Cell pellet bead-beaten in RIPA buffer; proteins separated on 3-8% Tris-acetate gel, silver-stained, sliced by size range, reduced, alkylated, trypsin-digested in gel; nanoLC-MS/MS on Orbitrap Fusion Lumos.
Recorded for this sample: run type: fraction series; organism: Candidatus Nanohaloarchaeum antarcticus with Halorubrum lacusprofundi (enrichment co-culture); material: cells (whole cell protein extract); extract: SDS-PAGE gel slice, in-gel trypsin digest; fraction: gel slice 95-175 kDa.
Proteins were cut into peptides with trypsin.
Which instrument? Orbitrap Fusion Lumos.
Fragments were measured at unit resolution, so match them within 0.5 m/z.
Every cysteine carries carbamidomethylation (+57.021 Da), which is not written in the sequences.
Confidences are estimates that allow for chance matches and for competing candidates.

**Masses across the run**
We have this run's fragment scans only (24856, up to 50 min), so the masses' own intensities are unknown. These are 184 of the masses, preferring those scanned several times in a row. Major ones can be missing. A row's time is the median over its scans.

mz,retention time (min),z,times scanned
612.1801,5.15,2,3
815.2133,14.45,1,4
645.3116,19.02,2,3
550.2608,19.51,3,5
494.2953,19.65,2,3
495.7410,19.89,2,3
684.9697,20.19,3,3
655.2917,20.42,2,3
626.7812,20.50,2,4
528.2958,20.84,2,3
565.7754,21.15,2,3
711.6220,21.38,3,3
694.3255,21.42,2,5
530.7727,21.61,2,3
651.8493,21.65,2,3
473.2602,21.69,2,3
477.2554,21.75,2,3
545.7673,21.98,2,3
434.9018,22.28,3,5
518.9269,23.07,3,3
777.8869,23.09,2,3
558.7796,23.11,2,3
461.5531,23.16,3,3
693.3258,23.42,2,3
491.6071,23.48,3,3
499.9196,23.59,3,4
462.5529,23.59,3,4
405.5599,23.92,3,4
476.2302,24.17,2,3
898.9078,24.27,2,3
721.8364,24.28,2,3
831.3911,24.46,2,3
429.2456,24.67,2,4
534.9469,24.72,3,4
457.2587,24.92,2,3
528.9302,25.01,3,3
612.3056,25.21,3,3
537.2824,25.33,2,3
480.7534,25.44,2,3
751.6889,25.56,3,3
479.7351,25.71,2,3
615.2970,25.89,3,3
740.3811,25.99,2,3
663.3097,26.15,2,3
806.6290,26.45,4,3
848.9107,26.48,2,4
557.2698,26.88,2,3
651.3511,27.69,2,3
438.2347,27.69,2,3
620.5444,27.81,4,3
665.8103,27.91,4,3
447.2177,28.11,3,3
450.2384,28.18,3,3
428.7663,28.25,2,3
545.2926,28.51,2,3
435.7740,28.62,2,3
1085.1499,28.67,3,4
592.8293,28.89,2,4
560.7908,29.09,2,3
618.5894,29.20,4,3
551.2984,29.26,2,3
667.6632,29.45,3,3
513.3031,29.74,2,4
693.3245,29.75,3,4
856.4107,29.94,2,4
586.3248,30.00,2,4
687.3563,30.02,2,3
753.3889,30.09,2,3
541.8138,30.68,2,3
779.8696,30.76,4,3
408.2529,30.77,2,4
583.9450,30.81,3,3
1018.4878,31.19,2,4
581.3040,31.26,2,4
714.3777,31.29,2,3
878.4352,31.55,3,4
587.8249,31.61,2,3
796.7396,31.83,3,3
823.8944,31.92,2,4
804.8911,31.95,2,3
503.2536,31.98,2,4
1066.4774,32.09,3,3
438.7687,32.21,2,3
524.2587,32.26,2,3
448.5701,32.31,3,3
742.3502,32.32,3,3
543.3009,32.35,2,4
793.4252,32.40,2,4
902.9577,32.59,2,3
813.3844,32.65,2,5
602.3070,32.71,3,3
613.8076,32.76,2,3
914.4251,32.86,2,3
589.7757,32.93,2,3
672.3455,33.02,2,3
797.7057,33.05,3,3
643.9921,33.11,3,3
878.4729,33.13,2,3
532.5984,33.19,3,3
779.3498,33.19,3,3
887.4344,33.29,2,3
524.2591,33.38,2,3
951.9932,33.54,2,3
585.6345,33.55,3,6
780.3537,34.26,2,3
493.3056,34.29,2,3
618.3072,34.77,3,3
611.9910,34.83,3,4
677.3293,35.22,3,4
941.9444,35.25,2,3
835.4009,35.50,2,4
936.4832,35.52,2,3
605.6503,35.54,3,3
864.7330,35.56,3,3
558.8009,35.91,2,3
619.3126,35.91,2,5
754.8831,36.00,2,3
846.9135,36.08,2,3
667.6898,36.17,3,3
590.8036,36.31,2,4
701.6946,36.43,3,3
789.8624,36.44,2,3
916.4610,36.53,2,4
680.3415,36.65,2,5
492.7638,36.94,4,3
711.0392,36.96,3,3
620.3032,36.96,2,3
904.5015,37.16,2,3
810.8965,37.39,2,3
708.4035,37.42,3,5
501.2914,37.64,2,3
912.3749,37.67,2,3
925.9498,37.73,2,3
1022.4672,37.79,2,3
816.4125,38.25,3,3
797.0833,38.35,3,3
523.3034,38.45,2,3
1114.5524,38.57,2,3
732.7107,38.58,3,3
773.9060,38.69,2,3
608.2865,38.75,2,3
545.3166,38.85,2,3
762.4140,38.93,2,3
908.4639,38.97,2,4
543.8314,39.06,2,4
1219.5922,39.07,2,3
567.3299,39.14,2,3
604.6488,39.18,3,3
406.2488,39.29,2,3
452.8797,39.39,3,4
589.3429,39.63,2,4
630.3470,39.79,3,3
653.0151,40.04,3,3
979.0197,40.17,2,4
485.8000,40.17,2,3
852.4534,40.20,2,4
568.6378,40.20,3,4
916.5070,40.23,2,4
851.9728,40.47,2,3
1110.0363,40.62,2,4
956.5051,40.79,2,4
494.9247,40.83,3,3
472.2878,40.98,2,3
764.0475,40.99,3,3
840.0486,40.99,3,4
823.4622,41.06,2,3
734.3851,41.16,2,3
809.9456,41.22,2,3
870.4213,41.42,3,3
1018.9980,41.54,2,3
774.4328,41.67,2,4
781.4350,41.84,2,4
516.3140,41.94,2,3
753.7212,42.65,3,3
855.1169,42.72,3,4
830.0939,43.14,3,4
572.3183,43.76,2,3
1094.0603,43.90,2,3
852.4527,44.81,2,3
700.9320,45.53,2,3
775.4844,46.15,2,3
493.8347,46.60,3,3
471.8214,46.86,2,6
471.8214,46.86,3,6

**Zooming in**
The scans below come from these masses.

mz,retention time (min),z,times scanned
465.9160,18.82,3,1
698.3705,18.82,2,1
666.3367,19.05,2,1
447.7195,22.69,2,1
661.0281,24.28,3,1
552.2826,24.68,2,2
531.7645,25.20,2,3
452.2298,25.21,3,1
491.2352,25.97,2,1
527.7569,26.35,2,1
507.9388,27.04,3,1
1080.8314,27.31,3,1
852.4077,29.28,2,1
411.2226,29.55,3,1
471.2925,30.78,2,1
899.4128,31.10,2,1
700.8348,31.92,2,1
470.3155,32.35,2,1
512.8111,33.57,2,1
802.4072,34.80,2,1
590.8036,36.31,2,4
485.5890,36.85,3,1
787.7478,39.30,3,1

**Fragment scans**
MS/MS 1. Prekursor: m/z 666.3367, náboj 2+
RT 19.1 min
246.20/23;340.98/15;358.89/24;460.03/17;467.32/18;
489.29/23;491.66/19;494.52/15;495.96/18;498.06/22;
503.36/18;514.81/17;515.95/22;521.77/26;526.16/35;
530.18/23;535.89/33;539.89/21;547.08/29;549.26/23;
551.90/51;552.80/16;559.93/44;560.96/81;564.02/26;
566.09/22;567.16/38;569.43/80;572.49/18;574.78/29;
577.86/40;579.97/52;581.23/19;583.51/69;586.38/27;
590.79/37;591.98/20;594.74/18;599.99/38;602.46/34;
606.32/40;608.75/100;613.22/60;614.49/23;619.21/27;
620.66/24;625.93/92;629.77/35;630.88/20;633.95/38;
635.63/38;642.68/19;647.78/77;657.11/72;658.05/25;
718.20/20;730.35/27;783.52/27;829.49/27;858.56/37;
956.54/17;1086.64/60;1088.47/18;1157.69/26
Sequence: SRTEQQVQEAR 99%
Annotated peaks:
246.20/23 (y(2));340.98/15 (?);358.89/24 (?);460.03/17 (?);467.32/18 (?);
489.29/23 (?);491.66/19 (?);494.52/15 (y(8)^2);495.96/18 (?);498.06/22 (?);
503.36/18 (y(4));514.81/17 (?);515.95/22 (?);521.77/26 (?);526.16/35 (?);
530.18/23 (?);535.89/33 (?);539.89/21 (?);547.08/29 (?);549.26/23 (?);
551.90/51 (?);552.80/16 (?);559.93/44 (?);560.96/81 (?);564.02/26 (?);
566.09/22 (?);567.16/38 (?);569.43/80 (?);572.49/18 (?);574.78/29 (?);
577.86/40 (?);579.97/52 (?);581.23/19 (?);583.51/69 (?);586.38/27 (?);
590.79/37 (?);591.98/20 (?);594.74/18 (?);599.99/38 (?);602.46/34 (y(5));
606.32/40 (?);608.75/100 (?);613.22/60 (?);614.49/23 (?);619.21/27 (?);
620.66/24 (?);625.93/92 (?);629.77/35 (?);630.88/20 (?);633.95/38 (?);
635.63/38 (?);642.68/19 (?);647.78/77 (?);657.11/72 (parent-H2O^2);658.05/25 (?);
718.20/20 (?);730.35/27 (b(6) or y(6));783.52/27 (?);829.49/27 (b(7));858.56/37 (y(7));
956.54/17 (?);1086.64/60 (b(9));1088.47/18 (y(9));1157.69/26 (b(10))

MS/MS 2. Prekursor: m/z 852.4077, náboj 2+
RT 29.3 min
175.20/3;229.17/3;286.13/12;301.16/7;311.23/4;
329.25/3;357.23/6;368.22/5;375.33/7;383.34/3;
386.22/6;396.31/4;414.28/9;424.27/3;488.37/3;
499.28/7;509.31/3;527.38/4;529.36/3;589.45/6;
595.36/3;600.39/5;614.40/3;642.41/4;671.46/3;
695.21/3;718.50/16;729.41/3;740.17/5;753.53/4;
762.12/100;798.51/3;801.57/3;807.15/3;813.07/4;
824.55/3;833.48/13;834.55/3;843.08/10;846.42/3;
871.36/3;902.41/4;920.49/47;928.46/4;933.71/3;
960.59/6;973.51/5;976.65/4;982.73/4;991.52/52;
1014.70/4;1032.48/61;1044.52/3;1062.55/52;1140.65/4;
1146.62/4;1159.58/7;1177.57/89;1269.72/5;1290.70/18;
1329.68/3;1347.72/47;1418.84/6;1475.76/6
Sequence: LDGAGLDAASDETIAER 99%
Annotated peaks:
175.20/3 (y(1));229.17/3 (b(2));286.13/12 (b(3));301.16/7 (?);311.23/4 (?);
329.25/3 (a(4));357.23/6 (?);368.22/5 (?);375.33/7 (y(3));383.34/3 (?);
386.22/6 (a(5));396.31/4 (b(5)-H2O);414.28/9 (b(5));424.27/3 (?);488.37/3 (y(4));
499.28/7 (a(6));509.31/3 (b(6)-H2O);527.38/4 (b(6));529.36/3 (?);589.45/6 (y(5));
595.36/3 (?);600.39/5 (?);614.40/3 (a(7));642.41/4 (b(7));671.46/3 (?);
695.21/3 (?);718.50/16 (y(6));729.41/3 (?);740.17/5 (?);753.53/4 (?);
762.12/100 (?);798.51/3 (?);801.57/3 (?);807.15/3 (?);813.07/4 (?);
824.55/3 (?);833.48/13 (y(7));834.55/3 (y(7) M+1);843.08/10 (parent-H2O^2);846.42/3 (?);
871.36/3 (b(10));902.41/4 (y(8)-H2O);920.49/47 (y(8));928.46/4 (?);933.71/3 (?);
960.59/6 (?);973.51/5 (y(9)-H2O);976.65/4 (?);982.73/4 (?);991.52/52 (y(9));
1014.70/4 (?);1032.48/61 (?);1044.52/3 (y(10)-H2O);1062.55/52 (y(10));1140.65/4 (?);
1146.62/4 (?);1159.58/7 (y(11)-H2O);1177.57/89 (y(11));1269.72/5 (?);1290.70/18 (y(12));
1329.68/3 (?);1347.72/47 (y(13));1418.84/6 (y(14));1475.76/6 (y(15))

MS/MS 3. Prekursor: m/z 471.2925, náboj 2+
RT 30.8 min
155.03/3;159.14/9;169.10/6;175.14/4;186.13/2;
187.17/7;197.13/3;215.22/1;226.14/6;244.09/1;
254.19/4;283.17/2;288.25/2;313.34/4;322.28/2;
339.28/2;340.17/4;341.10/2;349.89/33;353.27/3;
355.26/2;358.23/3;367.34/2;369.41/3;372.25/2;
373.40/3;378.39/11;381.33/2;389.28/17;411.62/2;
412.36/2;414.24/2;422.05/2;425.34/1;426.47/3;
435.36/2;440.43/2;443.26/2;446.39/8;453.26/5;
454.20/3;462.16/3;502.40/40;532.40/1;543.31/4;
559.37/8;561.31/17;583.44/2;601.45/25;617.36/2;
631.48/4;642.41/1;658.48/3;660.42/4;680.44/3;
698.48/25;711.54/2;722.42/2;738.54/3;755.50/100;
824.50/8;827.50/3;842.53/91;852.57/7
Sequence: VSGPVLTLR 99%
Annotated peaks:
155.03/3 (?);159.14/9 (a(2));169.10/6 (b(2)-H2O);175.14/4 (y(1));186.13/2 (?);
187.17/7 (b(2));197.13/3 (?);215.22/1 (?);226.14/6 (b(3)-H2O);244.09/1 (?);
254.19/4 (?);283.17/2 (?);288.25/2 (y(2));313.34/4 (?);322.28/2 (?);
339.28/2 (?);340.17/4 (?);341.10/2 (?);349.89/33 (y(6)^2);353.27/3 (?);
355.26/2 (?);358.23/3 (?);367.34/2 (?);369.41/3 (?);372.25/2 (?);
373.40/3 (?);378.39/11 (y(7)^2);381.33/2 (?);389.28/17 (y(3));411.62/2 (?);
412.36/2 (?);414.24/2 (?);422.05/2 (?);425.34/1 (?);426.47/3 (?);
435.36/2 (?);440.43/2 (?);443.26/2 (?);446.39/8 (?);453.26/5 (?);
454.20/3 (?);462.16/3 (?);502.40/40 (y(4));532.40/1 (?);543.31/4 (?);
559.37/8 (?);561.31/17 (?);583.44/2 (?);601.45/25 (y(5));617.36/2 (?);
631.48/4 (?);642.41/1 (?);658.48/3 (?);660.42/4 (?);680.44/3 (y(6)-H2O);
698.48/25 (y(6));711.54/2 (?);722.42/2 (?);738.54/3 (y(7)-NH3);755.50/100 (y(7));
824.50/8 (y(8)-H2O);827.50/3 (?);842.53/91 (y(8));852.57/7 (?)

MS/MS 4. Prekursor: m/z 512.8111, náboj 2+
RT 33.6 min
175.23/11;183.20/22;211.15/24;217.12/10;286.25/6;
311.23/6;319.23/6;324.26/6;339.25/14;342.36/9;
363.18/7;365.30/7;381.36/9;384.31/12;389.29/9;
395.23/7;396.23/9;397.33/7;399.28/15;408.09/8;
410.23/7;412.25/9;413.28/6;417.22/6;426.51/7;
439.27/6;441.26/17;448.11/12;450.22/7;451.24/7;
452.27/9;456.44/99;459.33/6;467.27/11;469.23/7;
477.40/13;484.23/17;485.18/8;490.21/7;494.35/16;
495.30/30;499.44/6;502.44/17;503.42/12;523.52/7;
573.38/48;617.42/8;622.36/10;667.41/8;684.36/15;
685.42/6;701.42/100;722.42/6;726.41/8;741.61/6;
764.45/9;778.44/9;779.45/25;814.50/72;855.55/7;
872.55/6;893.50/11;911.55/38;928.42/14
Sequence: LPIQALVDR 99%
Annotated peaks:
175.23/11 (y(1));183.20/22 (a(2));211.15/24 (b(2));217.12/10 (?);286.25/6 (?);
311.23/6 (?);319.23/6 (?);324.26/6 (b(3));339.25/14 (?);342.36/9 (?);
363.18/7 (?);365.30/7 (?);381.36/9 (?);384.31/12 (?);389.29/9 (y(3));
395.23/7 (?);396.23/9 (?);397.33/7 (?);399.28/15 (?);408.09/8 (?);
410.23/7 (?);412.25/9 (?);413.28/6 (?);417.22/6 (?);426.51/7 (?);
439.27/6 (?);441.26/17 (?);448.11/12 (?);450.22/7 (?);451.24/7 (?);
452.27/9 (b(4));456.44/99 (y(8)^2);459.33/6 (?);467.27/11 (?);469.23/7 (?);
477.40/13 (?);484.23/17 (?);485.18/8 (?);490.21/7 (?);494.35/16 (?);
495.30/30 (?);499.44/6 (?);502.44/17 (y(4));503.42/12 (?);523.52/7 (?);
573.38/48 (y(5));617.42/8 (?);622.36/10 (?);667.41/8 (?);684.36/15 (y(6)-NH3);
685.42/6 (y(6)-NH3 M+1);701.42/100 (y(6));722.42/6 (?);726.41/8 (?);741.61/6 (?);
764.45/9 (?);778.44/9 (?);779.45/25 (?);814.50/72 (y(7));855.55/7 (?);
872.55/6 (?);893.50/11 (y(8)-H2O);911.55/38 (y(8));928.42/14 (?)

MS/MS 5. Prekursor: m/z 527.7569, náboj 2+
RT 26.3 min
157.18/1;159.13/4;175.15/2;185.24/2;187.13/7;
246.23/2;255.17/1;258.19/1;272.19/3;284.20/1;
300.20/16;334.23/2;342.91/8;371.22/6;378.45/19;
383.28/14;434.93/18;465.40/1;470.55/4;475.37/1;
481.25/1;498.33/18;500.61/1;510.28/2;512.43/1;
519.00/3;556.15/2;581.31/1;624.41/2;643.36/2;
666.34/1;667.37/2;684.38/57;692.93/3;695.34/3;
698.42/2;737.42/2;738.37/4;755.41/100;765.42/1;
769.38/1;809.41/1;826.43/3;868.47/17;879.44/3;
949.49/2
Sequence: DAIAWDHAR 99%
Annotated peaks:
157.18/1 (?);159.13/4 (?);175.15/2 (y(1));185.24/2 (?);187.13/7 (b(2));
246.23/2 (y(2));255.17/1 (?);258.19/1 (?);272.19/3 (a(3));284.20/1 (?);
300.20/16 (b(3));334.23/2 (?);342.91/8 (y(5)^2);371.22/6 (b(4));378.45/19 (y(6)^2);
383.28/14 (y(3));434.93/18 (y(7)^2);465.40/1 (?);470.55/4 (y(8)^2);475.37/1 (?);
481.25/1 (?);498.33/18 (y(4));500.61/1 (?);510.28/2 (?);512.43/1 (?);
519.00/3 (parent-H2O^2);556.15/2 (?);581.31/1 (?);624.41/2 (?);643.36/2 (?);
666.34/1 (?);667.37/2 (y(5)-NH3);684.38/57 (y(5));692.93/3 (?);695.34/3 (?);
698.42/2 (?);737.42/2 (?);738.37/4 (y(6)-NH3);755.41/100 (y(6));765.42/1 (?);
769.38/1 (?);809.41/1 (b(7));826.43/3 (?);868.47/17 (y(7));879.44/3 (?);
949.49/2 (?)

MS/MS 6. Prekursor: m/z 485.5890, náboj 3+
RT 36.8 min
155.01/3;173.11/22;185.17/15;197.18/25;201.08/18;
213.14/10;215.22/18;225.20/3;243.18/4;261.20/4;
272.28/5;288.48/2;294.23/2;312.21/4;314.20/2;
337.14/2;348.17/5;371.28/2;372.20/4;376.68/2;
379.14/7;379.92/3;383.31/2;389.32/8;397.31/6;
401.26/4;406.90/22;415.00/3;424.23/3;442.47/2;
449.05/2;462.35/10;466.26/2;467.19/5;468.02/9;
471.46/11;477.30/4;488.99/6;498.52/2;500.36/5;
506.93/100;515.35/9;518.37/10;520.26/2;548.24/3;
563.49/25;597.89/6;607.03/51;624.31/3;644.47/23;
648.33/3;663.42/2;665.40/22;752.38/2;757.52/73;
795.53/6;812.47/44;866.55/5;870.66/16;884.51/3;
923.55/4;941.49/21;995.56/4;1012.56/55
Sequence: EISIAEFFEKNK 99%
Annotated peaks:
155.01/3 (?);173.11/22 (?);185.17/15 (?);197.18/25 (?);201.08/18 (?);
213.14/10 (?);215.22/18 (a(2));225.20/3 (b(2)-H2O);243.18/4 (?);261.20/4 (y(2));
272.28/5 (?);288.48/2 (?);294.23/2 (?);312.21/4 (b(3)-H2O);314.20/2 (?);
337.14/2 (?);348.17/5 (?);371.28/2 (y(3)-H2O);372.20/4 (?);376.68/2 (?);
379.14/7 (?);379.92/3 (?);383.31/2 (?);389.32/8 (y(3));397.31/6 (?);
401.26/4 (?);406.90/22 (y(6)^2);415.00/3 (?);424.23/3 (?);442.47/2 (?);
449.05/2 (?);462.35/10 (y(7)-H2O^2);466.26/2 (?);467.19/5 (?);468.02/9 (?);
471.46/11 (y(7)^2);477.30/4 (?);488.99/6 (?);498.52/2 (?);500.36/5 (y(4)-H2O);
506.93/100 (y(8)^2);515.35/9 (?);518.37/10 (y(4));520.26/2 (?);548.24/3 (?);
563.49/25 (y(9)^2);597.89/6 (?);607.03/51 (y(10)^2);624.31/3 (?);644.47/23 (?);
648.33/3 (y(5)-NH3);663.42/2 (y(11)^2);665.40/22 (y(5));752.38/2 (?);757.52/73 (?);
795.53/6 (?);812.47/44 (y(6));866.55/5 (?);870.66/16 (?);884.51/3 (?);
923.55/4 (y(7)-H2O);941.49/21 (y(7));995.56/4 (y(8)-NH3);1012.56/55 (y(8))

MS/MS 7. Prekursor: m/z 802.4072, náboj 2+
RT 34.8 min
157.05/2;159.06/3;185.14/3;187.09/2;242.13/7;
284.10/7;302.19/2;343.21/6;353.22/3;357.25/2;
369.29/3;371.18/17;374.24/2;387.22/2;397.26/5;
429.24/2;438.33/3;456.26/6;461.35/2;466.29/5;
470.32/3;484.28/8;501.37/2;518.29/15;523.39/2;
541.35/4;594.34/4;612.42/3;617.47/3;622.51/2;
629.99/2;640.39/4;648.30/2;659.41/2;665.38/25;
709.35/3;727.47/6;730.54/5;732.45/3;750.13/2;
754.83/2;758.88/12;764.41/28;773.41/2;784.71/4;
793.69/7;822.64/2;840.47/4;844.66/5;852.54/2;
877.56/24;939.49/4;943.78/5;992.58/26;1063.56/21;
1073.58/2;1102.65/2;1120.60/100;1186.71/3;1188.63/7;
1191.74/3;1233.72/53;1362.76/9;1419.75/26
Sequence: SPGELGADIVFGSAQR 99%
Annotated peaks:
157.05/2 (?);159.06/3 (?);185.14/3 (b(2));187.09/2 (?);242.13/7 (b(3));
284.10/7 (?);302.19/2 (?);343.21/6 (a(4));353.22/3 (b(4)-H2O);357.25/2 (y(3)-NH3);
369.29/3 (?);371.18/17 (b(4));374.24/2 (y(3));387.22/2 (?);397.26/5 (?);
429.24/2 (?);438.33/3 (?);456.26/6 (a(5));461.35/2 (y(4));466.29/5 (b(5)-H2O);
470.32/3 (?);484.28/8 (b(5));501.37/2 (y(5)-NH3);518.29/15 (y(5));523.39/2 (?);
541.35/4 (b(6));594.34/4 (b(7)-H2O);612.42/3 (b(7));617.47/3 (y(12)^2);622.51/2 (?);
629.99/2 (?);640.39/4 (?);648.30/2 (y(6)-NH3);659.41/2 (?);665.38/25 (y(6));
709.35/3 (b(8)-H2O);727.47/6 (b(8));730.54/5 (?);732.45/3 (?);750.13/2 (?);
754.83/2 (?);758.88/12 (y(15)^2);764.41/28 (y(7));773.41/2 (?);784.71/4 (?);
793.69/7 (?);822.64/2 (?);840.47/4 (b(9));844.66/5 (?);852.54/2 (?);
877.56/24 (y(8));939.49/4 (b(10));943.78/5 (?);992.58/26 (y(9));1063.56/21 (y(10));
1073.58/2 (?);1102.65/2 (y(11)-H2O);1120.60/100 (y(11));1186.71/3 (?);1188.63/7 (?);
1191.74/3 (?);1233.72/53 (y(12));1362.76/9 (y(13));1419.75/26 (y(14))

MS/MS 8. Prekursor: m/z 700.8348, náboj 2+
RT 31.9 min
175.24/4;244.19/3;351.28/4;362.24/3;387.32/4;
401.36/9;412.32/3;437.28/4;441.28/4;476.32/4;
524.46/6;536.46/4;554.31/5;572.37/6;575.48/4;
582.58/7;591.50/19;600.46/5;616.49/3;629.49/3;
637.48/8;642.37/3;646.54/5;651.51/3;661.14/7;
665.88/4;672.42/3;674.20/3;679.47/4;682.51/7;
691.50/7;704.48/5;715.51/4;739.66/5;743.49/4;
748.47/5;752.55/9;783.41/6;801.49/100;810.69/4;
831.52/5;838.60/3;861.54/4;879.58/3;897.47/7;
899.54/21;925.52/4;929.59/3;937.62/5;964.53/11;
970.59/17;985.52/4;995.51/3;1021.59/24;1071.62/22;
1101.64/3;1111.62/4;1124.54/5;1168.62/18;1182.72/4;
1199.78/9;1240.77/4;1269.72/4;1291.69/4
Sequence: MTFGYPISNNTR 99%
Annotated peaks:
175.24/4 (y(1));244.19/3 (?);351.28/4 (?);362.24/3 (b(3)-H2O);387.32/4 (?);
401.36/9 (y(7)^2);412.32/3 (?);437.28/4 (b(4));441.28/4 (?);476.32/4 (?);
524.46/6 (?);536.46/4 (?);554.31/5 (?);572.37/6 (a(5));575.48/4 (?);
582.58/7 (?);591.50/19 (y(5));600.46/5 (b(5));616.49/3 (?);629.49/3 (?);
637.48/8 (?);642.37/3 (?);646.54/5 (?);651.51/3 (?);661.14/7 (?);
665.88/4 (?);672.42/3 (?);674.20/3 (?);679.47/4 (?);682.51/7 (?);
691.50/7 (?);704.48/5 (y(6));715.51/4 (?);739.66/5 (?);743.49/4 (?);
748.47/5 (?);752.55/9 (?);783.41/6 (y(7)-H2O);801.49/100 (y(7));810.69/4 (?);
831.52/5 (?);838.60/3 (?);861.54/4 (?);879.58/3 (?);897.47/7 (b(8));
899.54/21 (?);925.52/4 (?);929.59/3 (?);937.62/5 (?);964.53/11 (y(8));
970.59/17 (?);985.52/4 (?);995.51/3 (?);1021.59/24 (y(9));1071.62/22 (?);
1101.64/3 (?);1111.62/4 (?);1124.54/5 (?);1168.62/18 (y(10));1182.72/4 (?);
1199.78/9 (?);1240.77/4 (?);1269.72/4 (y(11));1291.69/4 (?)

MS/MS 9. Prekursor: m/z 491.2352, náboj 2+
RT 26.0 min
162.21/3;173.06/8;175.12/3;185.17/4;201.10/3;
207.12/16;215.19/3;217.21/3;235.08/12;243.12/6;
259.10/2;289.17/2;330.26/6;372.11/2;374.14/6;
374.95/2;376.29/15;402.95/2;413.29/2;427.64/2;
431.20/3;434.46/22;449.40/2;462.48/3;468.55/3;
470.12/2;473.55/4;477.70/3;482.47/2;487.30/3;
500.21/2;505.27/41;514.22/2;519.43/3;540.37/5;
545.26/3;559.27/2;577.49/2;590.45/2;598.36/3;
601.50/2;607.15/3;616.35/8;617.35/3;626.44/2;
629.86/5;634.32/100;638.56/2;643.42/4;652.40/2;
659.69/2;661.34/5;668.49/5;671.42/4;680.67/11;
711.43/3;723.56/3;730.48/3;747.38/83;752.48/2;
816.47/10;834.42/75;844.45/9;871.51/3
Sequence: FSIEESNR 99%
Annotated peaks:
162.21/3 (?);173.06/8 (?);175.12/3 (y(1));185.17/4 (?);201.10/3 (?);
207.12/16 (a(2));215.19/3 (?);217.21/3 (b(2)-H2O);235.08/12 (b(2));243.12/6 (?);
259.10/2 (?);289.17/2 (y(2));330.26/6 (b(3)-H2O);372.11/2 (?);374.14/6 (?);
374.95/2 (?);376.29/15 (y(3));402.95/2 (?);413.29/2 (?);427.64/2 (?);
431.20/3 (?);434.46/22 (?);449.40/2 (?);462.48/3 (?);468.55/3 (?);
470.12/2 (?);473.55/4 (?);477.70/3 (?);482.47/2 (?);487.30/3 (y(4)-H2O);
500.21/2 (?);505.27/41 (y(4));514.22/2 (?);519.43/3 (?);540.37/5 (?);
545.26/3 (?);559.27/2 (?);577.49/2 (?);590.45/2 (?);598.36/3 (?);
601.50/2 (?);607.15/3 (?);616.35/8 (y(5)-H2O);617.35/3 (?);626.44/2 (?);
629.86/5 (?);634.32/100 (y(5));638.56/2 (?);643.42/4 (?);652.40/2 (?);
659.69/2 (?);661.34/5 (?);668.49/5 (?);671.42/4 (?);680.67/11 (?);
711.43/3 (?);723.56/3 (?);730.48/3 (?);747.38/83 (y(6));752.48/2 (?);
816.47/10 (y(7)-H2O);834.42/75 (y(7));844.45/9 (?);871.51/3 (?)

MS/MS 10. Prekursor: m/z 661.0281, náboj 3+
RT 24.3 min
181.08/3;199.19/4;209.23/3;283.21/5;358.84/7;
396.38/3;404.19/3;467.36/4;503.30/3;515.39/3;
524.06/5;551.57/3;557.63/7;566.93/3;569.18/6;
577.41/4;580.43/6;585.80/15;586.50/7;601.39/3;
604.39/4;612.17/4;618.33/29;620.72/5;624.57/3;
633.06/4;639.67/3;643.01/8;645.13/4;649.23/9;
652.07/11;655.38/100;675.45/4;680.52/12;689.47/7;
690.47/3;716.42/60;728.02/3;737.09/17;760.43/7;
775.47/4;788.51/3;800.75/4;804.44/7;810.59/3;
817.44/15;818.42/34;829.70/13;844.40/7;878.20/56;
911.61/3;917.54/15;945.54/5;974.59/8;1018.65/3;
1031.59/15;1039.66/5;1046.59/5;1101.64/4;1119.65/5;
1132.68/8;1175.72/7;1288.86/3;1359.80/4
Sequence: EPPGKIAIETTKPTNTQR 99%
Annotated peaks:
181.08/3 (?);199.19/4 (a(2));209.23/3 (?);283.21/5 (?);358.84/7 (y(6)^2);
396.38/3 (?);404.19/3 (y(3));467.36/4 (?);503.30/3 (?);515.39/3 (?);
524.06/5 (y(9)^2);551.57/3 (?);557.63/7 (?);566.93/3 (?);569.18/6 (?);
577.41/4 (?);580.43/6 (?);585.80/15 (y(16)^3);586.50/7 (?);601.39/3 (y(5)-H2O);
604.39/4 (b(6)-H2O);612.17/4 (?);618.33/29 (y(17)^3);620.72/5 (?);624.57/3 (?);
633.06/4 (?);639.67/3 (?);643.01/8 (?);645.13/4 (y(11)^2);649.23/9 (?);
652.07/11 (?);655.38/100 (parent-H2O^3);675.45/4 (b(7)-H2O);680.52/12 (y(12)^2);689.47/7 (?);
690.47/3 (?);716.42/60 (y(6));728.02/3 (?);737.09/17 (y(13)^2);760.43/7 (?);
775.47/4 (?);788.51/3 (b(8)-H2O);800.75/4 (?);804.44/7 (?);810.59/3 (?);
817.44/15 (?);818.42/34 (?);829.70/13 (y(15)^2);844.40/7 (y(7));878.20/56 (y(16)^2);
911.61/3 (?);917.54/15 (b(9)-H2O or y(17)-H2O^2);945.54/5 (y(8));974.59/8 (?);1018.65/3 (?);
1031.59/15 (?);1039.66/5 (?);1046.59/5 (y(9));1101.64/4 (?);1119.65/5 (b(11)-H2O);
1132.68/8 (?);1175.72/7 (y(10));1288.86/3 (y(11));1359.80/4 (y(12))

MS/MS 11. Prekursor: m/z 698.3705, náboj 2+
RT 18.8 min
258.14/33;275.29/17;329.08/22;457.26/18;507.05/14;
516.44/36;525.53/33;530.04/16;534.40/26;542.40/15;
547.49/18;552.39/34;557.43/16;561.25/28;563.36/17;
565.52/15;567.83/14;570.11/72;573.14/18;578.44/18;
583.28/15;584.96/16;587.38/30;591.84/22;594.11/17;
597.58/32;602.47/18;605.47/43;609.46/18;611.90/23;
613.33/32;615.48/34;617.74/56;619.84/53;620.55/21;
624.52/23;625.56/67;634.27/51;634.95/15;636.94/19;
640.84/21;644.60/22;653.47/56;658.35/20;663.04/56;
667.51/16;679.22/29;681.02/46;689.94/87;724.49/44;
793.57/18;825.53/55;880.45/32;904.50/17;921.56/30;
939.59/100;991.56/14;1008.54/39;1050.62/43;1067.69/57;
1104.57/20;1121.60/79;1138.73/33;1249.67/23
Sequence: AGEAQNTAHQLKK 99%
Annotated peaks:
258.14/33 (b(3));275.29/17 (y(2));329.08/22 (b(4));457.26/18 (b(5));507.05/14 (?);
516.44/36 (y(4));525.53/33 (?);530.04/16 (?);534.40/26 (y(9)^2);542.40/15 (?);
547.49/18 (?);552.39/34 (?);557.43/16 (?);561.25/28 (?);563.36/17 (?);
565.52/15 (?);567.83/14 (?);570.11/72 (y(10)^2);573.14/18 (?);578.44/18 (?);
583.28/15 (?);584.96/16 (?);587.38/30 (?);591.84/22 (?);594.11/17 (?);
597.58/32 (?);602.47/18 (?);605.47/43 (?);609.46/18 (?);611.90/23 (?);
613.33/32 (?);615.48/34 (?);617.74/56 (?);619.84/53 (?);620.55/21 (?);
624.52/23 (?);625.56/67 (b(12)^2 or y(11)-H2O^2);634.27/51 (?);634.95/15 (?);636.94/19 (?);
640.84/21 (?);644.60/22 (?);653.47/56 (y(5));658.35/20 (?);663.04/56 (y(12)^2);
667.51/16 (?);679.22/29 (?);681.02/46 (?);689.94/87 (?);724.49/44 (y(6));
793.57/18 (?);825.53/55 (y(7));880.45/32 (b(9));904.50/17 (?);921.56/30 (?);
939.59/100 (y(8));991.56/14 (b(10)-NH3);1008.54/39 (b(10));1050.62/43 (?);1067.69/57 (y(9));
1104.57/20 (b(11)-NH3);1121.60/79 (b(11));1138.73/33 (y(10));1249.67/23 (b(12))

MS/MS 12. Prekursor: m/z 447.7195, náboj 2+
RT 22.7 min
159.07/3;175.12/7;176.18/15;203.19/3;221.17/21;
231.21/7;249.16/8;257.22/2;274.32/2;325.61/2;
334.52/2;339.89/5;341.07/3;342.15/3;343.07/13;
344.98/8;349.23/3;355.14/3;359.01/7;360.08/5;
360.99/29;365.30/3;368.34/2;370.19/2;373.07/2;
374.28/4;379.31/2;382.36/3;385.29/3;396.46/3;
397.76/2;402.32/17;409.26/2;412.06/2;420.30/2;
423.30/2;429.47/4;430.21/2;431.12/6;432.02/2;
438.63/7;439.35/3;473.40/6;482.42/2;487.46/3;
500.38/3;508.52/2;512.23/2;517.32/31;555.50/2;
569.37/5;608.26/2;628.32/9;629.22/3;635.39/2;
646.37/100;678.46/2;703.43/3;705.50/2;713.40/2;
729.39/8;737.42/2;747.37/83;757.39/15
Sequence: FTEDQVR 99%
Annotated peaks:
159.07/3 (?);175.12/7 (y(1));176.18/15 (?);203.19/3 (?);221.17/21 (a(2));
231.21/7 (b(2)-H2O);249.16/8 (b(2));257.22/2 (?);274.32/2 (y(2));325.61/2 (?);
334.52/2 (?);339.89/5 (?);341.07/3 (?);342.15/3 (?);343.07/13 (?);
344.98/8 (?);349.23/3 (?);355.14/3 (?);359.01/7 (?);360.08/5 (?);
360.99/29 (?);365.30/3 (?);368.34/2 (?);370.19/2 (?);373.07/2 (?);
374.28/4 (?);379.31/2 (?);382.36/3 (?);385.29/3 (y(3)-NH3);396.46/3 (?);
397.76/2 (?);402.32/17 (y(3));409.26/2 (?);412.06/2 (?);420.30/2 (?);
423.30/2 (?);429.47/4 (?);430.21/2 (?);431.12/6 (?);432.02/2 (?);
438.63/7 (?);439.35/3 (?);473.40/6 (?);482.42/2 (?);487.46/3 (?);
500.38/3 (y(4)-NH3);508.52/2 (?);512.23/2 (?);517.32/31 (y(4));555.50/2 (?);
569.37/5 (?);608.26/2 (?);628.32/9 (y(5)-H2O);629.22/3 (y(5)-H2O M+1);635.39/2 (?);
646.37/100 (y(5));678.46/2 (?);703.43/3 (b(6)-NH3);705.50/2 (?);713.40/2 (?);
729.39/8 (y(6)-H2O);737.42/2 (?);747.37/83 (y(6));757.39/15 (?)

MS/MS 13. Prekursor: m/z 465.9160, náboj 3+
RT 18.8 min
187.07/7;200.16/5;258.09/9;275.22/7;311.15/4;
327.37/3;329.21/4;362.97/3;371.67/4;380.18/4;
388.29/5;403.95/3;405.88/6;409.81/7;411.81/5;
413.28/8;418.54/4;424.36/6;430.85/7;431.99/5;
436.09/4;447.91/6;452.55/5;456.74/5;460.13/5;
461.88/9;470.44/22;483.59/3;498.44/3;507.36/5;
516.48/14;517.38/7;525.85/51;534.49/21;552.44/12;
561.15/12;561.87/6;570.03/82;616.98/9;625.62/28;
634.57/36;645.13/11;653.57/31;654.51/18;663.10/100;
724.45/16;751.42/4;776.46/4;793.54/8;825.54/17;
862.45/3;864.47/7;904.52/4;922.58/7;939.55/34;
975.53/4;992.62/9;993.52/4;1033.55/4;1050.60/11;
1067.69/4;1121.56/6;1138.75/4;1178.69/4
Same neutral mass as scan 11, in a different charge state and at about the same time. The peaks in common include scan 11's y(6), y(7), y(8), y(9), y(9)^2, y(10), y(10)^2 and y(12)^2.
Sequence: AGEAQNTAHQLKK 99%
Annotated peaks:
187.07/7 (?);200.16/5 (?);258.09/9 (b(3));275.22/7 (y(2));311.15/4 (b(4)-H2O);
327.37/3 (y(5)^2);329.21/4 (b(4));362.97/3 (?);371.67/4 (?);380.18/4 (?);
388.29/5 (y(3));403.95/3 (?);405.88/6 (?);409.81/7 (?);411.81/5 (?);
413.28/8 (y(7)^2);418.54/4 (?);424.36/6 (?);430.85/7 (?);431.99/5 (?);
436.09/4 (?);447.91/6 (?);452.55/5 (?);456.74/5 (?);460.13/5 (?);
461.88/9 (?);470.44/22 (y(8)^2);483.59/3 (?);498.44/3 (y(4)-H2O);507.36/5 (?);
516.48/14 (y(4));517.38/7 (?);525.85/51 (?);534.49/21 (y(9)^2);552.44/12 (b(11)-H2O^2);
561.15/12 (b(11)^2 or y(10)-H2O^2);561.87/6 (?);570.03/82 (y(10)^2);616.98/9 (?);625.62/28 (b(12)^2 or y(11)-H2O^2);
634.57/36 (y(11)^2);645.13/11 (?);653.57/31 (y(5));654.51/18 (?);663.10/100 (y(12)^2);
724.45/16 (y(6));751.42/4 (?);776.46/4 (?);793.54/8 (?);825.54/17 (y(7));
862.45/3 (b(9)-H2O);864.47/7 (?);904.52/4 (?);922.58/7 (y(8)-NH3);939.55/34 (y(8));
975.53/4 (?);992.62/9 (?);993.52/4 (?);1033.55/4 (?);1050.60/11 (y(9)-NH3);
1067.69/4 (y(9));1121.56/6 (b(11));1138.75/4 (y(10));1178.69/4 (?)

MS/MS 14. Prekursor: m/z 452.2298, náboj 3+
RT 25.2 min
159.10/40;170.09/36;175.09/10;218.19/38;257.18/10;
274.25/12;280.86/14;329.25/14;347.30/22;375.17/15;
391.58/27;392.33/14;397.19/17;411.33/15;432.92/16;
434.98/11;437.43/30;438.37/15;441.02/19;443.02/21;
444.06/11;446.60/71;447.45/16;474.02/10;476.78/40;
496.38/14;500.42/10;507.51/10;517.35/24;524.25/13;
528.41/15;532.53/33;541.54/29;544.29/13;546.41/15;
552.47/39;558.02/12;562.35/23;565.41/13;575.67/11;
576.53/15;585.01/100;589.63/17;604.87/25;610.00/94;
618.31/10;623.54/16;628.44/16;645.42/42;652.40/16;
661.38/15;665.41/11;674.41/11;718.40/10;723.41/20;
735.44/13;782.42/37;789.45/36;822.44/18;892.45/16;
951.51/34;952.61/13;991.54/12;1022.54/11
Sequence: WSEGLHQAVEAK 99%
Annotated peaks:
159.10/40 (imm. W);170.09/36 (?);175.09/10 (?);218.19/38 (y(2));257.18/10 (?);
274.25/12 (b(2));280.86/14 (?);329.25/14 (y(3)-H2O);347.30/22 (y(3));375.17/15 (a(3));
391.58/27 (?);392.33/14 (?);397.19/17 (?);411.33/15 (?);432.92/16 (?);
434.98/11 (?);437.43/30 (?);438.37/15 (?);441.02/19 (?);443.02/21 (?);
444.06/11 (?);446.60/71 (parent-H2O^3);447.45/16 (?);474.02/10 (?);476.78/40 (y(9)^2);
496.38/14 (?);500.42/10 (?);507.51/10 (?);517.35/24 (y(5));524.25/13 (?);
528.41/15 (?);532.53/33 (?);541.54/29 (y(10)^2);544.29/13 (?);546.41/15 (?);
552.47/39 (?);558.02/12 (?);562.35/23 (?);565.41/13 (?);575.67/11 (?);
576.53/15 (?);585.01/100 (y(11)^2);589.63/17 (?);604.87/25 (b(11)^2);610.00/94 (?);
618.31/10 (?);623.54/16 (?);628.44/16 (?);645.42/42 (y(6));652.40/16 (?);
661.38/15 (?);665.41/11 (?);674.41/11 (?);718.40/10 (?);723.41/20 (?);
735.44/13 (?);782.42/37 (y(7));789.45/36 (?);822.44/18 (?);892.45/16 (?);
951.51/34 (?);952.61/13 (?);991.54/12 (?);1022.54/11 (?)

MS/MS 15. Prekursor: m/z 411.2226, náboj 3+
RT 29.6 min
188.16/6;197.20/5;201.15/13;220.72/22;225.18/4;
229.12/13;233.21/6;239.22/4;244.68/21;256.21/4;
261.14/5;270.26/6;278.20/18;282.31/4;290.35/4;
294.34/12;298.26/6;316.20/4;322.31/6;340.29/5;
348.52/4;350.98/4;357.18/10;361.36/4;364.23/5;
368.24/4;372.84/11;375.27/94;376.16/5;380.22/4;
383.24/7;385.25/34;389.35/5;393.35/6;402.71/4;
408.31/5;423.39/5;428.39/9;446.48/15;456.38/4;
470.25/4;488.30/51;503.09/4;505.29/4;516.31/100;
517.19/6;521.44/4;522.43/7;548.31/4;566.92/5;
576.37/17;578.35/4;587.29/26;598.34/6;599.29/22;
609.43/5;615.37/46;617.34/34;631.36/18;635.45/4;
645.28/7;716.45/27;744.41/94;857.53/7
Sequence: VREMVELPMK 99%
Annotated peaks:
188.16/6 (?);197.20/5 (?);201.15/13 (?);220.72/22 (?);225.18/4 (?);
229.12/13 (?);233.21/6 (?);239.22/4 (b(2)-NH3);244.68/21 (y(4)^2);256.21/4 (b(2));
261.14/5 (y(2)-NH3);270.26/6 (?);278.20/18 (y(2));282.31/4 (?);290.35/4 (?);
294.34/12 (?);298.26/6 (?);316.20/4 (?);322.31/6 (?);340.29/5 (?);
348.52/4 (?);350.98/4 (?);357.18/10 (a(3) or y(3)-H2O);361.36/4 (?);364.23/5 (?);
368.24/4 (b(3)-NH3);372.84/11 (b(6)^2);375.27/94 (y(3));376.16/5 (y(3) M+1);380.22/4 (?);
383.24/7 (?);385.25/34 (b(3));389.35/5 (?);393.35/6 (?);402.71/4 (?);
408.31/5 (?);423.39/5 (?);428.39/9 (?);446.48/15 (?);456.38/4 (?);
470.25/4 (?);488.30/51 (y(4));503.09/4 (?);505.29/4 (?);516.31/100 (b(4));
517.19/6 (b(4) M+1);521.44/4 (?);522.43/7 (?);548.31/4 (?);566.92/5 (y(9)^2);
576.37/17 (?);578.35/4 (?);587.29/26 (?);598.34/6 (?);599.29/22 (?);
609.43/5 (?);615.37/46 (b(5));617.34/34 (y(5));631.36/18 (?);635.45/4 (?);
645.28/7 (?);716.45/27 (y(6));744.41/94 (b(6));857.53/7 (b(7))

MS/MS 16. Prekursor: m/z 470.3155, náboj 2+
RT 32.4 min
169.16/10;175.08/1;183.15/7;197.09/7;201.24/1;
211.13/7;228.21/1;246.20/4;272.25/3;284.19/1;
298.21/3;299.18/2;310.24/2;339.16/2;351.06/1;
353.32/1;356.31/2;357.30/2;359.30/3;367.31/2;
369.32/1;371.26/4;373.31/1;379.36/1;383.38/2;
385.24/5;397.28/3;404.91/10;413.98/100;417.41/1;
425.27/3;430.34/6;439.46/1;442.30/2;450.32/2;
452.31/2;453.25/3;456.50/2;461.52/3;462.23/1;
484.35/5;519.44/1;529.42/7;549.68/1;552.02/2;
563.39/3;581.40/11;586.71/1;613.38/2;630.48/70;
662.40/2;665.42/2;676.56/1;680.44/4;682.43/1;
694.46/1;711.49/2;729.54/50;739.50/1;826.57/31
Sequence: LPVTVAIVK 99%
Annotated peaks:
169.16/10 (?);175.08/1 (?);183.15/7 (a(2));197.09/7 (?);201.24/1 (?);
211.13/7 (b(2));228.21/1 (?);246.20/4 (y(2));272.25/3 (?);284.19/1 (?);
298.21/3 (?);299.18/2 (?);310.24/2 (b(3));339.16/2 (?);351.06/1 (?);
353.32/1 (?);356.31/2 (?);357.30/2 (?);359.30/3 (y(3));367.31/2 (?);
369.32/1 (?);371.26/4 (?);373.31/1 (?);379.36/1 (?);383.38/2 (?);
385.24/5 (?);397.28/3 (?);404.91/10 (y(8)-H2O^2);413.98/100 (y(8)^2);417.41/1 (?);
425.27/3 (?);430.34/6 (y(4));439.46/1 (?);442.30/2 (?);450.32/2 (?);
452.31/2 (?);453.25/3 (?);456.50/2 (?);461.52/3 (parent-H2O^2);462.23/1 (?);
484.35/5 (?);519.44/1 (?);529.42/7 (y(5));549.68/1 (?);552.02/2 (?);
563.39/3 (b(6)-H2O);581.40/11 (b(6));586.71/1 (?);613.38/2 (?);630.48/70 (y(6));
662.40/2 (?);665.42/2 (?);676.56/1 (?);680.44/4 (?);682.43/1 (?);
694.46/1 (?);711.49/2 (y(7)-H2O);729.54/50 (y(7));739.50/1 (?);826.57/31 (y(8))

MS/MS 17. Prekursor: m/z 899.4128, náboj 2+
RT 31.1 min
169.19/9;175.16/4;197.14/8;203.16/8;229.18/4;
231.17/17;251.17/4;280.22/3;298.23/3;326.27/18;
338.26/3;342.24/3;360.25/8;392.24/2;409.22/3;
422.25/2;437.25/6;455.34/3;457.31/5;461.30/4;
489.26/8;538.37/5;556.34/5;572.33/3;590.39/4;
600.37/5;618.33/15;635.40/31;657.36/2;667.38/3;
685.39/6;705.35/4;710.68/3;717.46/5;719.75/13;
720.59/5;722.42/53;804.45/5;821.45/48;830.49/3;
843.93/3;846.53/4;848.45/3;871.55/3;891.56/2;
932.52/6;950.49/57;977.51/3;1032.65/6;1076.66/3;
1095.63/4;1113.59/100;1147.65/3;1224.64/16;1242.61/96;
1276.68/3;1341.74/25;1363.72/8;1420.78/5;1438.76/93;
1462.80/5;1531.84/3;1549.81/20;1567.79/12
Sequence: TEEPVEYEVSPSFER 99%
Annotated peaks:
169.19/9 (?);175.16/4 (y(1));197.14/8 (?);203.16/8 (a(2));229.18/4 (?);
231.17/17 (b(2));251.17/4 (?);280.22/3 (?);298.23/3 (?);326.27/18 (?);
338.26/3 (?);342.24/3 (b(3)-H2O);360.25/8 (b(3));392.24/2 (?);409.22/3 (?);
422.25/2 (?);437.25/6 (?);455.34/3 (?);457.31/5 (b(4));461.30/4 (?);
489.26/8 (?);538.37/5 (?);556.34/5 (b(5));572.33/3 (?);590.39/4 (?);
600.37/5 (?);618.33/15 (y(5)-NH3);635.40/31 (y(5));657.36/2 (a(6));667.38/3 (b(6)-H2O);
685.39/6 (b(6));705.35/4 (y(6)-NH3);710.68/3 (?);717.46/5 (?);719.75/13 (y(12)^2);
720.59/5 (?);722.42/53 (y(6));804.45/5 (y(7)-NH3);821.45/48 (y(7));830.49/3 (b(7)-H2O);
843.93/3 (?);846.53/4 (?);848.45/3 (b(7));871.55/3 (?);891.56/2 (?);
932.52/6 (y(8)-H2O);950.49/57 (y(8));977.51/3 (b(8));1032.65/6 (?);1076.66/3 (b(9));
1095.63/4 (y(9)-H2O);1113.59/100 (y(9));1147.65/3 (?);1224.64/16 (y(10)-H2O);1242.61/96 (y(10));
1276.68/3 (?);1341.74/25 (y(11));1363.72/8 (?);1420.78/5 (y(12)-H2O);1438.76/93 (y(12));
1462.80/5 (?);1531.84/3 (?);1549.81/20 (y(13)-H2O);1567.79/12 (y(13))

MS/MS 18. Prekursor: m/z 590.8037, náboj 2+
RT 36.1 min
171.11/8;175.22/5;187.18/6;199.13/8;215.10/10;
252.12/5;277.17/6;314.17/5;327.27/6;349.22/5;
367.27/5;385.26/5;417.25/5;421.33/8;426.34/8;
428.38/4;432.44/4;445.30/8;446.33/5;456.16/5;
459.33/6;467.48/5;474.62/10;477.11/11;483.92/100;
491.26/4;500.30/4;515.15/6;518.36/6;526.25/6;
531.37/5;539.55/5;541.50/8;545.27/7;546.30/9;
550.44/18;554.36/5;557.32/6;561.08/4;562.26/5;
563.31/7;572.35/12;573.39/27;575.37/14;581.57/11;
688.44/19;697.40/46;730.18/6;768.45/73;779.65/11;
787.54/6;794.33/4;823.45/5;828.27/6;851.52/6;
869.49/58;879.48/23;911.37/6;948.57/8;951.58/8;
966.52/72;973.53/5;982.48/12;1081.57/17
Sequence: VDPTAFEVFR 99%
Annotated peaks:
171.11/8 (?);175.22/5 (y(1));187.18/6 (a(2));199.13/8 (?);215.10/10 (b(2));
252.12/5 (?);277.17/6 (?);314.17/5 (?);327.27/6 (?);349.22/5 (y(5)^2);
367.27/5 (?);385.26/5 (a(4));417.25/5 (?);421.33/8 (y(3));426.34/8 (?);
428.38/4 (?);432.44/4 (?);445.30/8 (?);446.33/5 (?);456.16/5 (?);
459.33/6 (?);467.48/5 (?);474.62/10 (?);477.11/11 (?);483.92/100 (y(8)^2);
491.26/4 (?);500.30/4 (?);515.15/6 (?);518.36/6 (?);526.25/6 (?);
531.37/5 (?);539.55/5 (?);541.50/8 (y(9)^2);545.27/7 (?);546.30/9 (?);
550.44/18 (y(4));554.36/5 (?);557.32/6 (?);561.08/4 (?);562.26/5 (?);
563.31/7 (?);572.35/12 (?);573.39/27 (?);575.37/14 (?);581.57/11 (?);
688.44/19 (?);697.40/46 (y(5));730.18/6 (?);768.45/73 (y(6));779.65/11 (?);
787.54/6 (?);794.33/4 (?);823.45/5 (?);828.27/6 (?);851.52/6 (y(7)-H2O);
869.49/58 (y(7));879.48/23 (?);911.37/6 (?);948.57/8 (y(8)-H2O);951.58/8 (?);
966.52/72 (y(8));973.53/5 (?);982.48/12 (?);1081.57/17 (y(9))

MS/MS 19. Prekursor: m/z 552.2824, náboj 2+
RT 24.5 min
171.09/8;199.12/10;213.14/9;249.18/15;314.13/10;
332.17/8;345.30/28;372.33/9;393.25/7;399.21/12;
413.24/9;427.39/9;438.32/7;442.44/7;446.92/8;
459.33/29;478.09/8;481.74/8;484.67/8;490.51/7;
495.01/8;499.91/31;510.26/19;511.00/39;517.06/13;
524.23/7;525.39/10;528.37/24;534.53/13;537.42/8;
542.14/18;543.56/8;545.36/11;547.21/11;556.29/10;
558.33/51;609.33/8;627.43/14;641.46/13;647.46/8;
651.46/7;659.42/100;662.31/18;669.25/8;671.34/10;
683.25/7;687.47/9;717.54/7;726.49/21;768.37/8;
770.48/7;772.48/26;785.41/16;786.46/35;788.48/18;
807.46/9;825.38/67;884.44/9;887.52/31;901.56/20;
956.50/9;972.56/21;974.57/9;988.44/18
Sequence: ESDLTVNPTK 99%
Annotated peaks:
171.09/8 (?);199.12/10 (b(2)-H2O);213.14/9 (?);249.18/15 (?);314.13/10 (b(3)-H2O);
332.17/8 (b(3));345.30/28 (y(3));372.33/9 (?);393.25/7 (?);399.21/12 (?);
413.24/9 (?);427.39/9 (?);438.32/7 (?);442.44/7 (?);446.92/8 (?);
459.33/29 (y(4));478.09/8 (?);481.74/8 (?);484.67/8 (?);490.51/7 (?);
495.01/8 (?);499.91/31 (?);510.26/19 (?);511.00/39 (?);517.06/13 (?);
524.23/7 (?);525.39/10 (?);528.37/24 (?);534.53/13 (?);537.42/8 (?);
542.14/18 (?);543.56/8 (parent-H2O^2);545.36/11 (?);547.21/11 (?);556.29/10 (?);
558.33/51 (y(5));609.33/8 (?);627.43/14 (b(6)-H2O);641.46/13 (?);647.46/8 (?);
651.46/7 (?);659.42/100 (y(6));662.31/18 (?);669.25/8 (?);671.34/10 (?);
683.25/7 (?);687.47/9 (?);717.54/7 (?);726.49/21 (?);768.37/8 (?);
770.48/7 (?);772.48/26 (y(7));785.41/16 (?);786.46/35 (?);788.48/18 (?);
807.46/9 (?);825.38/67 (?);884.44/9 (?);887.52/31 (y(8));901.56/20 (?);
956.50/9 (y(9)-H2O);972.56/21 (?);974.57/9 (y(9));988.44/18 (?)

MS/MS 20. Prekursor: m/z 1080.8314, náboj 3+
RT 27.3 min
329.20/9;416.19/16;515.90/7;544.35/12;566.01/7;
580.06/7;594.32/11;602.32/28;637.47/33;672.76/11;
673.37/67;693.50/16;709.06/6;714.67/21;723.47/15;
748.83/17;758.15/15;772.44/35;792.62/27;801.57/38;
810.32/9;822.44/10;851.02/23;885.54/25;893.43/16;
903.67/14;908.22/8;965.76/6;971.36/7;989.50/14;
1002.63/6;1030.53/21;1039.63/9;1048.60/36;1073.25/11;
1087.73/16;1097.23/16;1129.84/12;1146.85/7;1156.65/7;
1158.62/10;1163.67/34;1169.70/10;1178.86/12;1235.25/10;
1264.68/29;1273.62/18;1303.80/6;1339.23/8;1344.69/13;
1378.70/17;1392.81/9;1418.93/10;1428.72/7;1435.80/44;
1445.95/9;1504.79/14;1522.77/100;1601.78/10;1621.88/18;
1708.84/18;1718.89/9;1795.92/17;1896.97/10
Sequence: GEAQAHVEAHGADATSSVSGNTDYLVAGESPGR 99%
Annotated peaks:
329.20/9 (y(3));416.19/16 (y(4));515.90/7 (b(10)^2);544.35/12 (b(11)^2);566.01/7 (?);
580.06/7 (b(12)^2);594.32/11 (b(6));602.32/28 (y(6));637.47/33 (b(13)^2);672.76/11 (b(14)^2);
673.37/67 (y(7));693.50/16 (b(7) or b(22)^3);709.06/6 (?);714.67/21 (?);723.47/15 (b(15)^2);
748.83/17 (?);758.15/15 (?);772.44/35 (y(8));792.62/27 (?);801.57/38 (b(17)-H2O^2);
810.32/9 (b(17)^2);822.44/10 (b(8));851.02/23 (b(18)-H2O^2 or b(26)-H2O^3);885.54/25 (y(9));893.43/16 (b(9));
903.67/14 (b(19)^2);908.22/8 (?);965.76/6 (?);971.36/7 (?);989.50/14 (?);
1002.63/6 (a(10));1030.53/21 (b(10));1039.63/9 (b(22)^2);1048.60/36 (y(10));1073.25/11 (?);
1087.73/16 (?);1097.23/16 (b(23)^2 or y(23)-H2O^2);1129.84/12 (?);1146.85/7 (?);1156.65/7 (?);
1158.62/10 (b(12));1163.67/34 (y(11));1169.70/10 (b(24)-H2O^2);1178.86/12 (b(24)^2);1235.25/10 (b(25)^2);
1264.68/29 (y(12));1273.62/18 (b(13));1303.80/6 (?);1339.23/8 (?);1344.69/13 (b(14));
1378.70/17 (y(13));1392.81/9 (y(28)^2);1418.93/10 (?);1428.72/7 (?);1435.80/44 (y(14));
1445.95/9 (?);1504.79/14 (y(15)-H2O);1522.77/100 (y(15));1601.78/10 (b(17)-H2O);1621.88/18 (y(16));
1708.84/18 (y(17));1718.89/9 (b(18));1795.92/17 (y(18));1896.97/10 (y(19))

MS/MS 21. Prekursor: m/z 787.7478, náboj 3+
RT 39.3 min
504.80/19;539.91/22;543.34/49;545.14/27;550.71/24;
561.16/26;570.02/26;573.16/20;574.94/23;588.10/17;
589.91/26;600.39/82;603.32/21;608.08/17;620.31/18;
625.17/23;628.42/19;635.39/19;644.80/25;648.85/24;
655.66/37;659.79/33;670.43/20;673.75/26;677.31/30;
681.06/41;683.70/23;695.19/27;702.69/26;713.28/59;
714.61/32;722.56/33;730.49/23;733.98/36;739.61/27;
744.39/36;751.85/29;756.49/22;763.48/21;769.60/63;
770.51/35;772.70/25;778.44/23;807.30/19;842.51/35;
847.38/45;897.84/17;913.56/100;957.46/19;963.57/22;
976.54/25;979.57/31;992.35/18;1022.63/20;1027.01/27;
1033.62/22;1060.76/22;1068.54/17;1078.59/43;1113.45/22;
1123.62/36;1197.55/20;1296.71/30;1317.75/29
Sequence: TLSEQQEYVVASIAEIGPVTAR 90%
Annotated peaks:
504.80/19 (?);539.91/22 (?);543.34/49 (y(5));545.14/27 (?);550.71/24 (?);
561.16/26 (?);570.02/26 (?);573.16/20 (?);574.94/23 (?);588.10/17 (?);
589.91/26 (?);600.39/82 (y(6));603.32/21 (?);608.08/17 (?);620.31/18 (?);
625.17/23 (b(11)^2);628.42/19 (?);635.39/19 (?);644.80/25 (?);648.85/24 (?);
655.66/37 (?);659.79/33 (?);670.43/20 (?);673.75/26 (?);677.31/30 (?);
681.06/41 (?);683.70/23 (?);695.19/27 (?);702.69/26 (?);713.28/59 (y(7));
714.61/32 (?);722.56/33 (?);730.49/23 (?);733.98/36 (?);739.61/27 (?);
744.39/36 (?);751.85/29 (?);756.49/22 (?);763.48/21 (?);769.60/63 (?);
770.51/35 (?);772.70/25 (?);778.44/23 (?);807.30/19 (?);842.51/35 (y(8));
847.38/45 (?);897.84/17 (?);913.56/100 (y(9));957.46/19 (?);963.57/22 (?);
976.54/25 (?);979.57/31 (b(8));992.35/18 (?);1022.63/20 (?);1027.01/27 (?);
1033.62/22 (?);1060.76/22 (?);1068.54/17 (?);1078.59/43 (b(9));1113.45/22 (?);
1123.62/36 (?);1197.55/20 (?);1296.71/30 (?);1317.75/29 (?)

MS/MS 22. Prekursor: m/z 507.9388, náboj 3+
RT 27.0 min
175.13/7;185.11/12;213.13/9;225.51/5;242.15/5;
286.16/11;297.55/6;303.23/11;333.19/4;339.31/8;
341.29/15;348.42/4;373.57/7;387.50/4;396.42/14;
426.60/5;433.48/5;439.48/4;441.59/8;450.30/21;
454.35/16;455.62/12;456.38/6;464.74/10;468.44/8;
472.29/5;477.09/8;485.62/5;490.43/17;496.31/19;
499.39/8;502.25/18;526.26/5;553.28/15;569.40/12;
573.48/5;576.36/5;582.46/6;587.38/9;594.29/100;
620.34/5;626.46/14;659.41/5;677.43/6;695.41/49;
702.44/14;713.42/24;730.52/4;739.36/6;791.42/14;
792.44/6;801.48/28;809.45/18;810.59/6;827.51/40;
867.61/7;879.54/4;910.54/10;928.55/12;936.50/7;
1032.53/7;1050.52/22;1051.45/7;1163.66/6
Sequence: KLVIDGSNTSGFQR 99%
Annotated peaks:
175.13/7 (y(1));185.11/12 (?);213.13/9 (?);225.51/5 (?);242.15/5 (b(2));
286.16/11 (y(2)-NH3);297.55/6 (?);303.23/11 (y(2));333.19/4 (?);339.31/8 (?);
341.29/15 (b(3));348.42/4 (?);373.57/7 (?);387.50/4 (?);396.42/14 (y(7)-H2O^2);
426.60/5 (?);433.48/5 (?);439.48/4 (?);441.59/8 (?);450.30/21 (y(3));
454.35/16 (b(4));455.62/12 (?);456.38/6 (?);464.74/10 (b(9)^2);468.44/8 (?);
472.29/5 (?);477.09/8 (?);485.62/5 (?);490.43/17 (?);496.31/19 (?);
499.39/8 (b(10)-H2O^2);502.25/18 (parent-H2O^3);526.26/5 (?);553.28/15 (?);569.40/12 (b(5));
573.48/5 (?);576.36/5 (y(5)-H2O);582.46/6 (y(11)-H2O^2);587.38/9 (?);594.29/100 (y(5));
620.34/5 (?);626.46/14 (b(6));659.41/5 (?);677.43/6 (y(6)-H2O);695.41/49 (y(6));
702.44/14 (?);713.42/24 (b(7));730.52/4 (?);739.36/6 (?);791.42/14 (y(7)-H2O);
792.44/6 (?);801.48/28 (?);809.45/18 (y(7));810.59/6 (y(7) M+1);827.51/40 (b(8));
867.61/7 (?);879.54/4 (?);910.54/10 (b(9)-H2O);928.55/12 (b(9));936.50/7 (y(9)-NH3);
1032.53/7 (?);1050.52/22 (y(10)-H2O);1051.45/7 (?);1163.66/6 (?)

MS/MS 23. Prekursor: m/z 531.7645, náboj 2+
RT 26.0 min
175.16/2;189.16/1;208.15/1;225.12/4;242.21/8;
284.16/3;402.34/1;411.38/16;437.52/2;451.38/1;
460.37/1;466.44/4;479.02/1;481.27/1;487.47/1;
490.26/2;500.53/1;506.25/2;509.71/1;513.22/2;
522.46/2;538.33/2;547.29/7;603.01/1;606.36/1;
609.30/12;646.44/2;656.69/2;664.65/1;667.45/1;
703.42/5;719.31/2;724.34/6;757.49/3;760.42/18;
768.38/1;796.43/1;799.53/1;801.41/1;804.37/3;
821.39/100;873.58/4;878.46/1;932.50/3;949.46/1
Sequence: IQPDASFER 99%
Annotated peaks:
175.16/2 (?);189.16/1 (?);208.15/1 (?);225.12/4 (b(2)-NH3);242.21/8 (b(2));
284.16/3 (?);402.34/1 (?);411.38/16 (y(7)^2);437.52/2 (?);451.38/1 (?);
460.37/1 (?);466.44/4 (y(8)-H2O^2);479.02/1 (?);481.27/1 (?);487.47/1 (?);
490.26/2 (?);500.53/1 (?);506.25/2 (?);509.71/1 (?);513.22/2 (?);
522.46/2 (?);538.33/2 (y(4));547.29/7 (?);603.01/1 (?);606.36/1 (?);
609.30/12 (y(5));646.44/2 (?);656.69/2 (?);664.65/1 (?);667.45/1 (?);
703.42/5 (?);719.31/2 (?);724.34/6 (y(6));757.49/3 (?);760.42/18 (?);
768.38/1 (?);796.43/1 (?);799.53/1 (?);801.41/1 (?);804.37/3 (y(7)-NH3);
821.39/100 (y(7));873.58/4 (?);878.46/1 (?);932.50/3 (y(8)-NH3);949.46/1 (?)

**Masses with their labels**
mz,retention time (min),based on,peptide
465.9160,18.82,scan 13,AGEAQNTAHQLKK
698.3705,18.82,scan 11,AGEAQNTAHQLKK
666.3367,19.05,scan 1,SRTEQQVQEAR
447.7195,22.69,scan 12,FTEDQVR
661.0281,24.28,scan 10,EPPGKIAIETTKPTNTQR
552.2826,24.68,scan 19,ESDLTVNPTK
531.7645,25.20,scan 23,IQPDASFER
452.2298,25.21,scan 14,WSEGLHQAVEAK
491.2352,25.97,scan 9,FSIEESNR
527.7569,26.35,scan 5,DAIAWDHAR
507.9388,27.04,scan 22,KLVIDGSNTSGFQR
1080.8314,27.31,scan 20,GEAQAHVEAHGADATSSVSGNTDYLVAGESPGR
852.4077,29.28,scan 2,LDGAGLDAASDETIAER
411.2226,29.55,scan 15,VREMVELPMK
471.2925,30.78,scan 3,VSGPVLTLR
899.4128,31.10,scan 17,TEEPVEYEVSPSFER
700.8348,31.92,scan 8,MTFGYPISNNTR
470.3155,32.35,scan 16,LPVTVAIVK
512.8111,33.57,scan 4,LPIQALVDR
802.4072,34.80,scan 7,SPGELGADIVFGSAQR
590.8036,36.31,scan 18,VDPTAFEVFR
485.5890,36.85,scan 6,EISIAEFFEKNK
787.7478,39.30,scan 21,TLSEQQEYVVASIAEIGPVTAR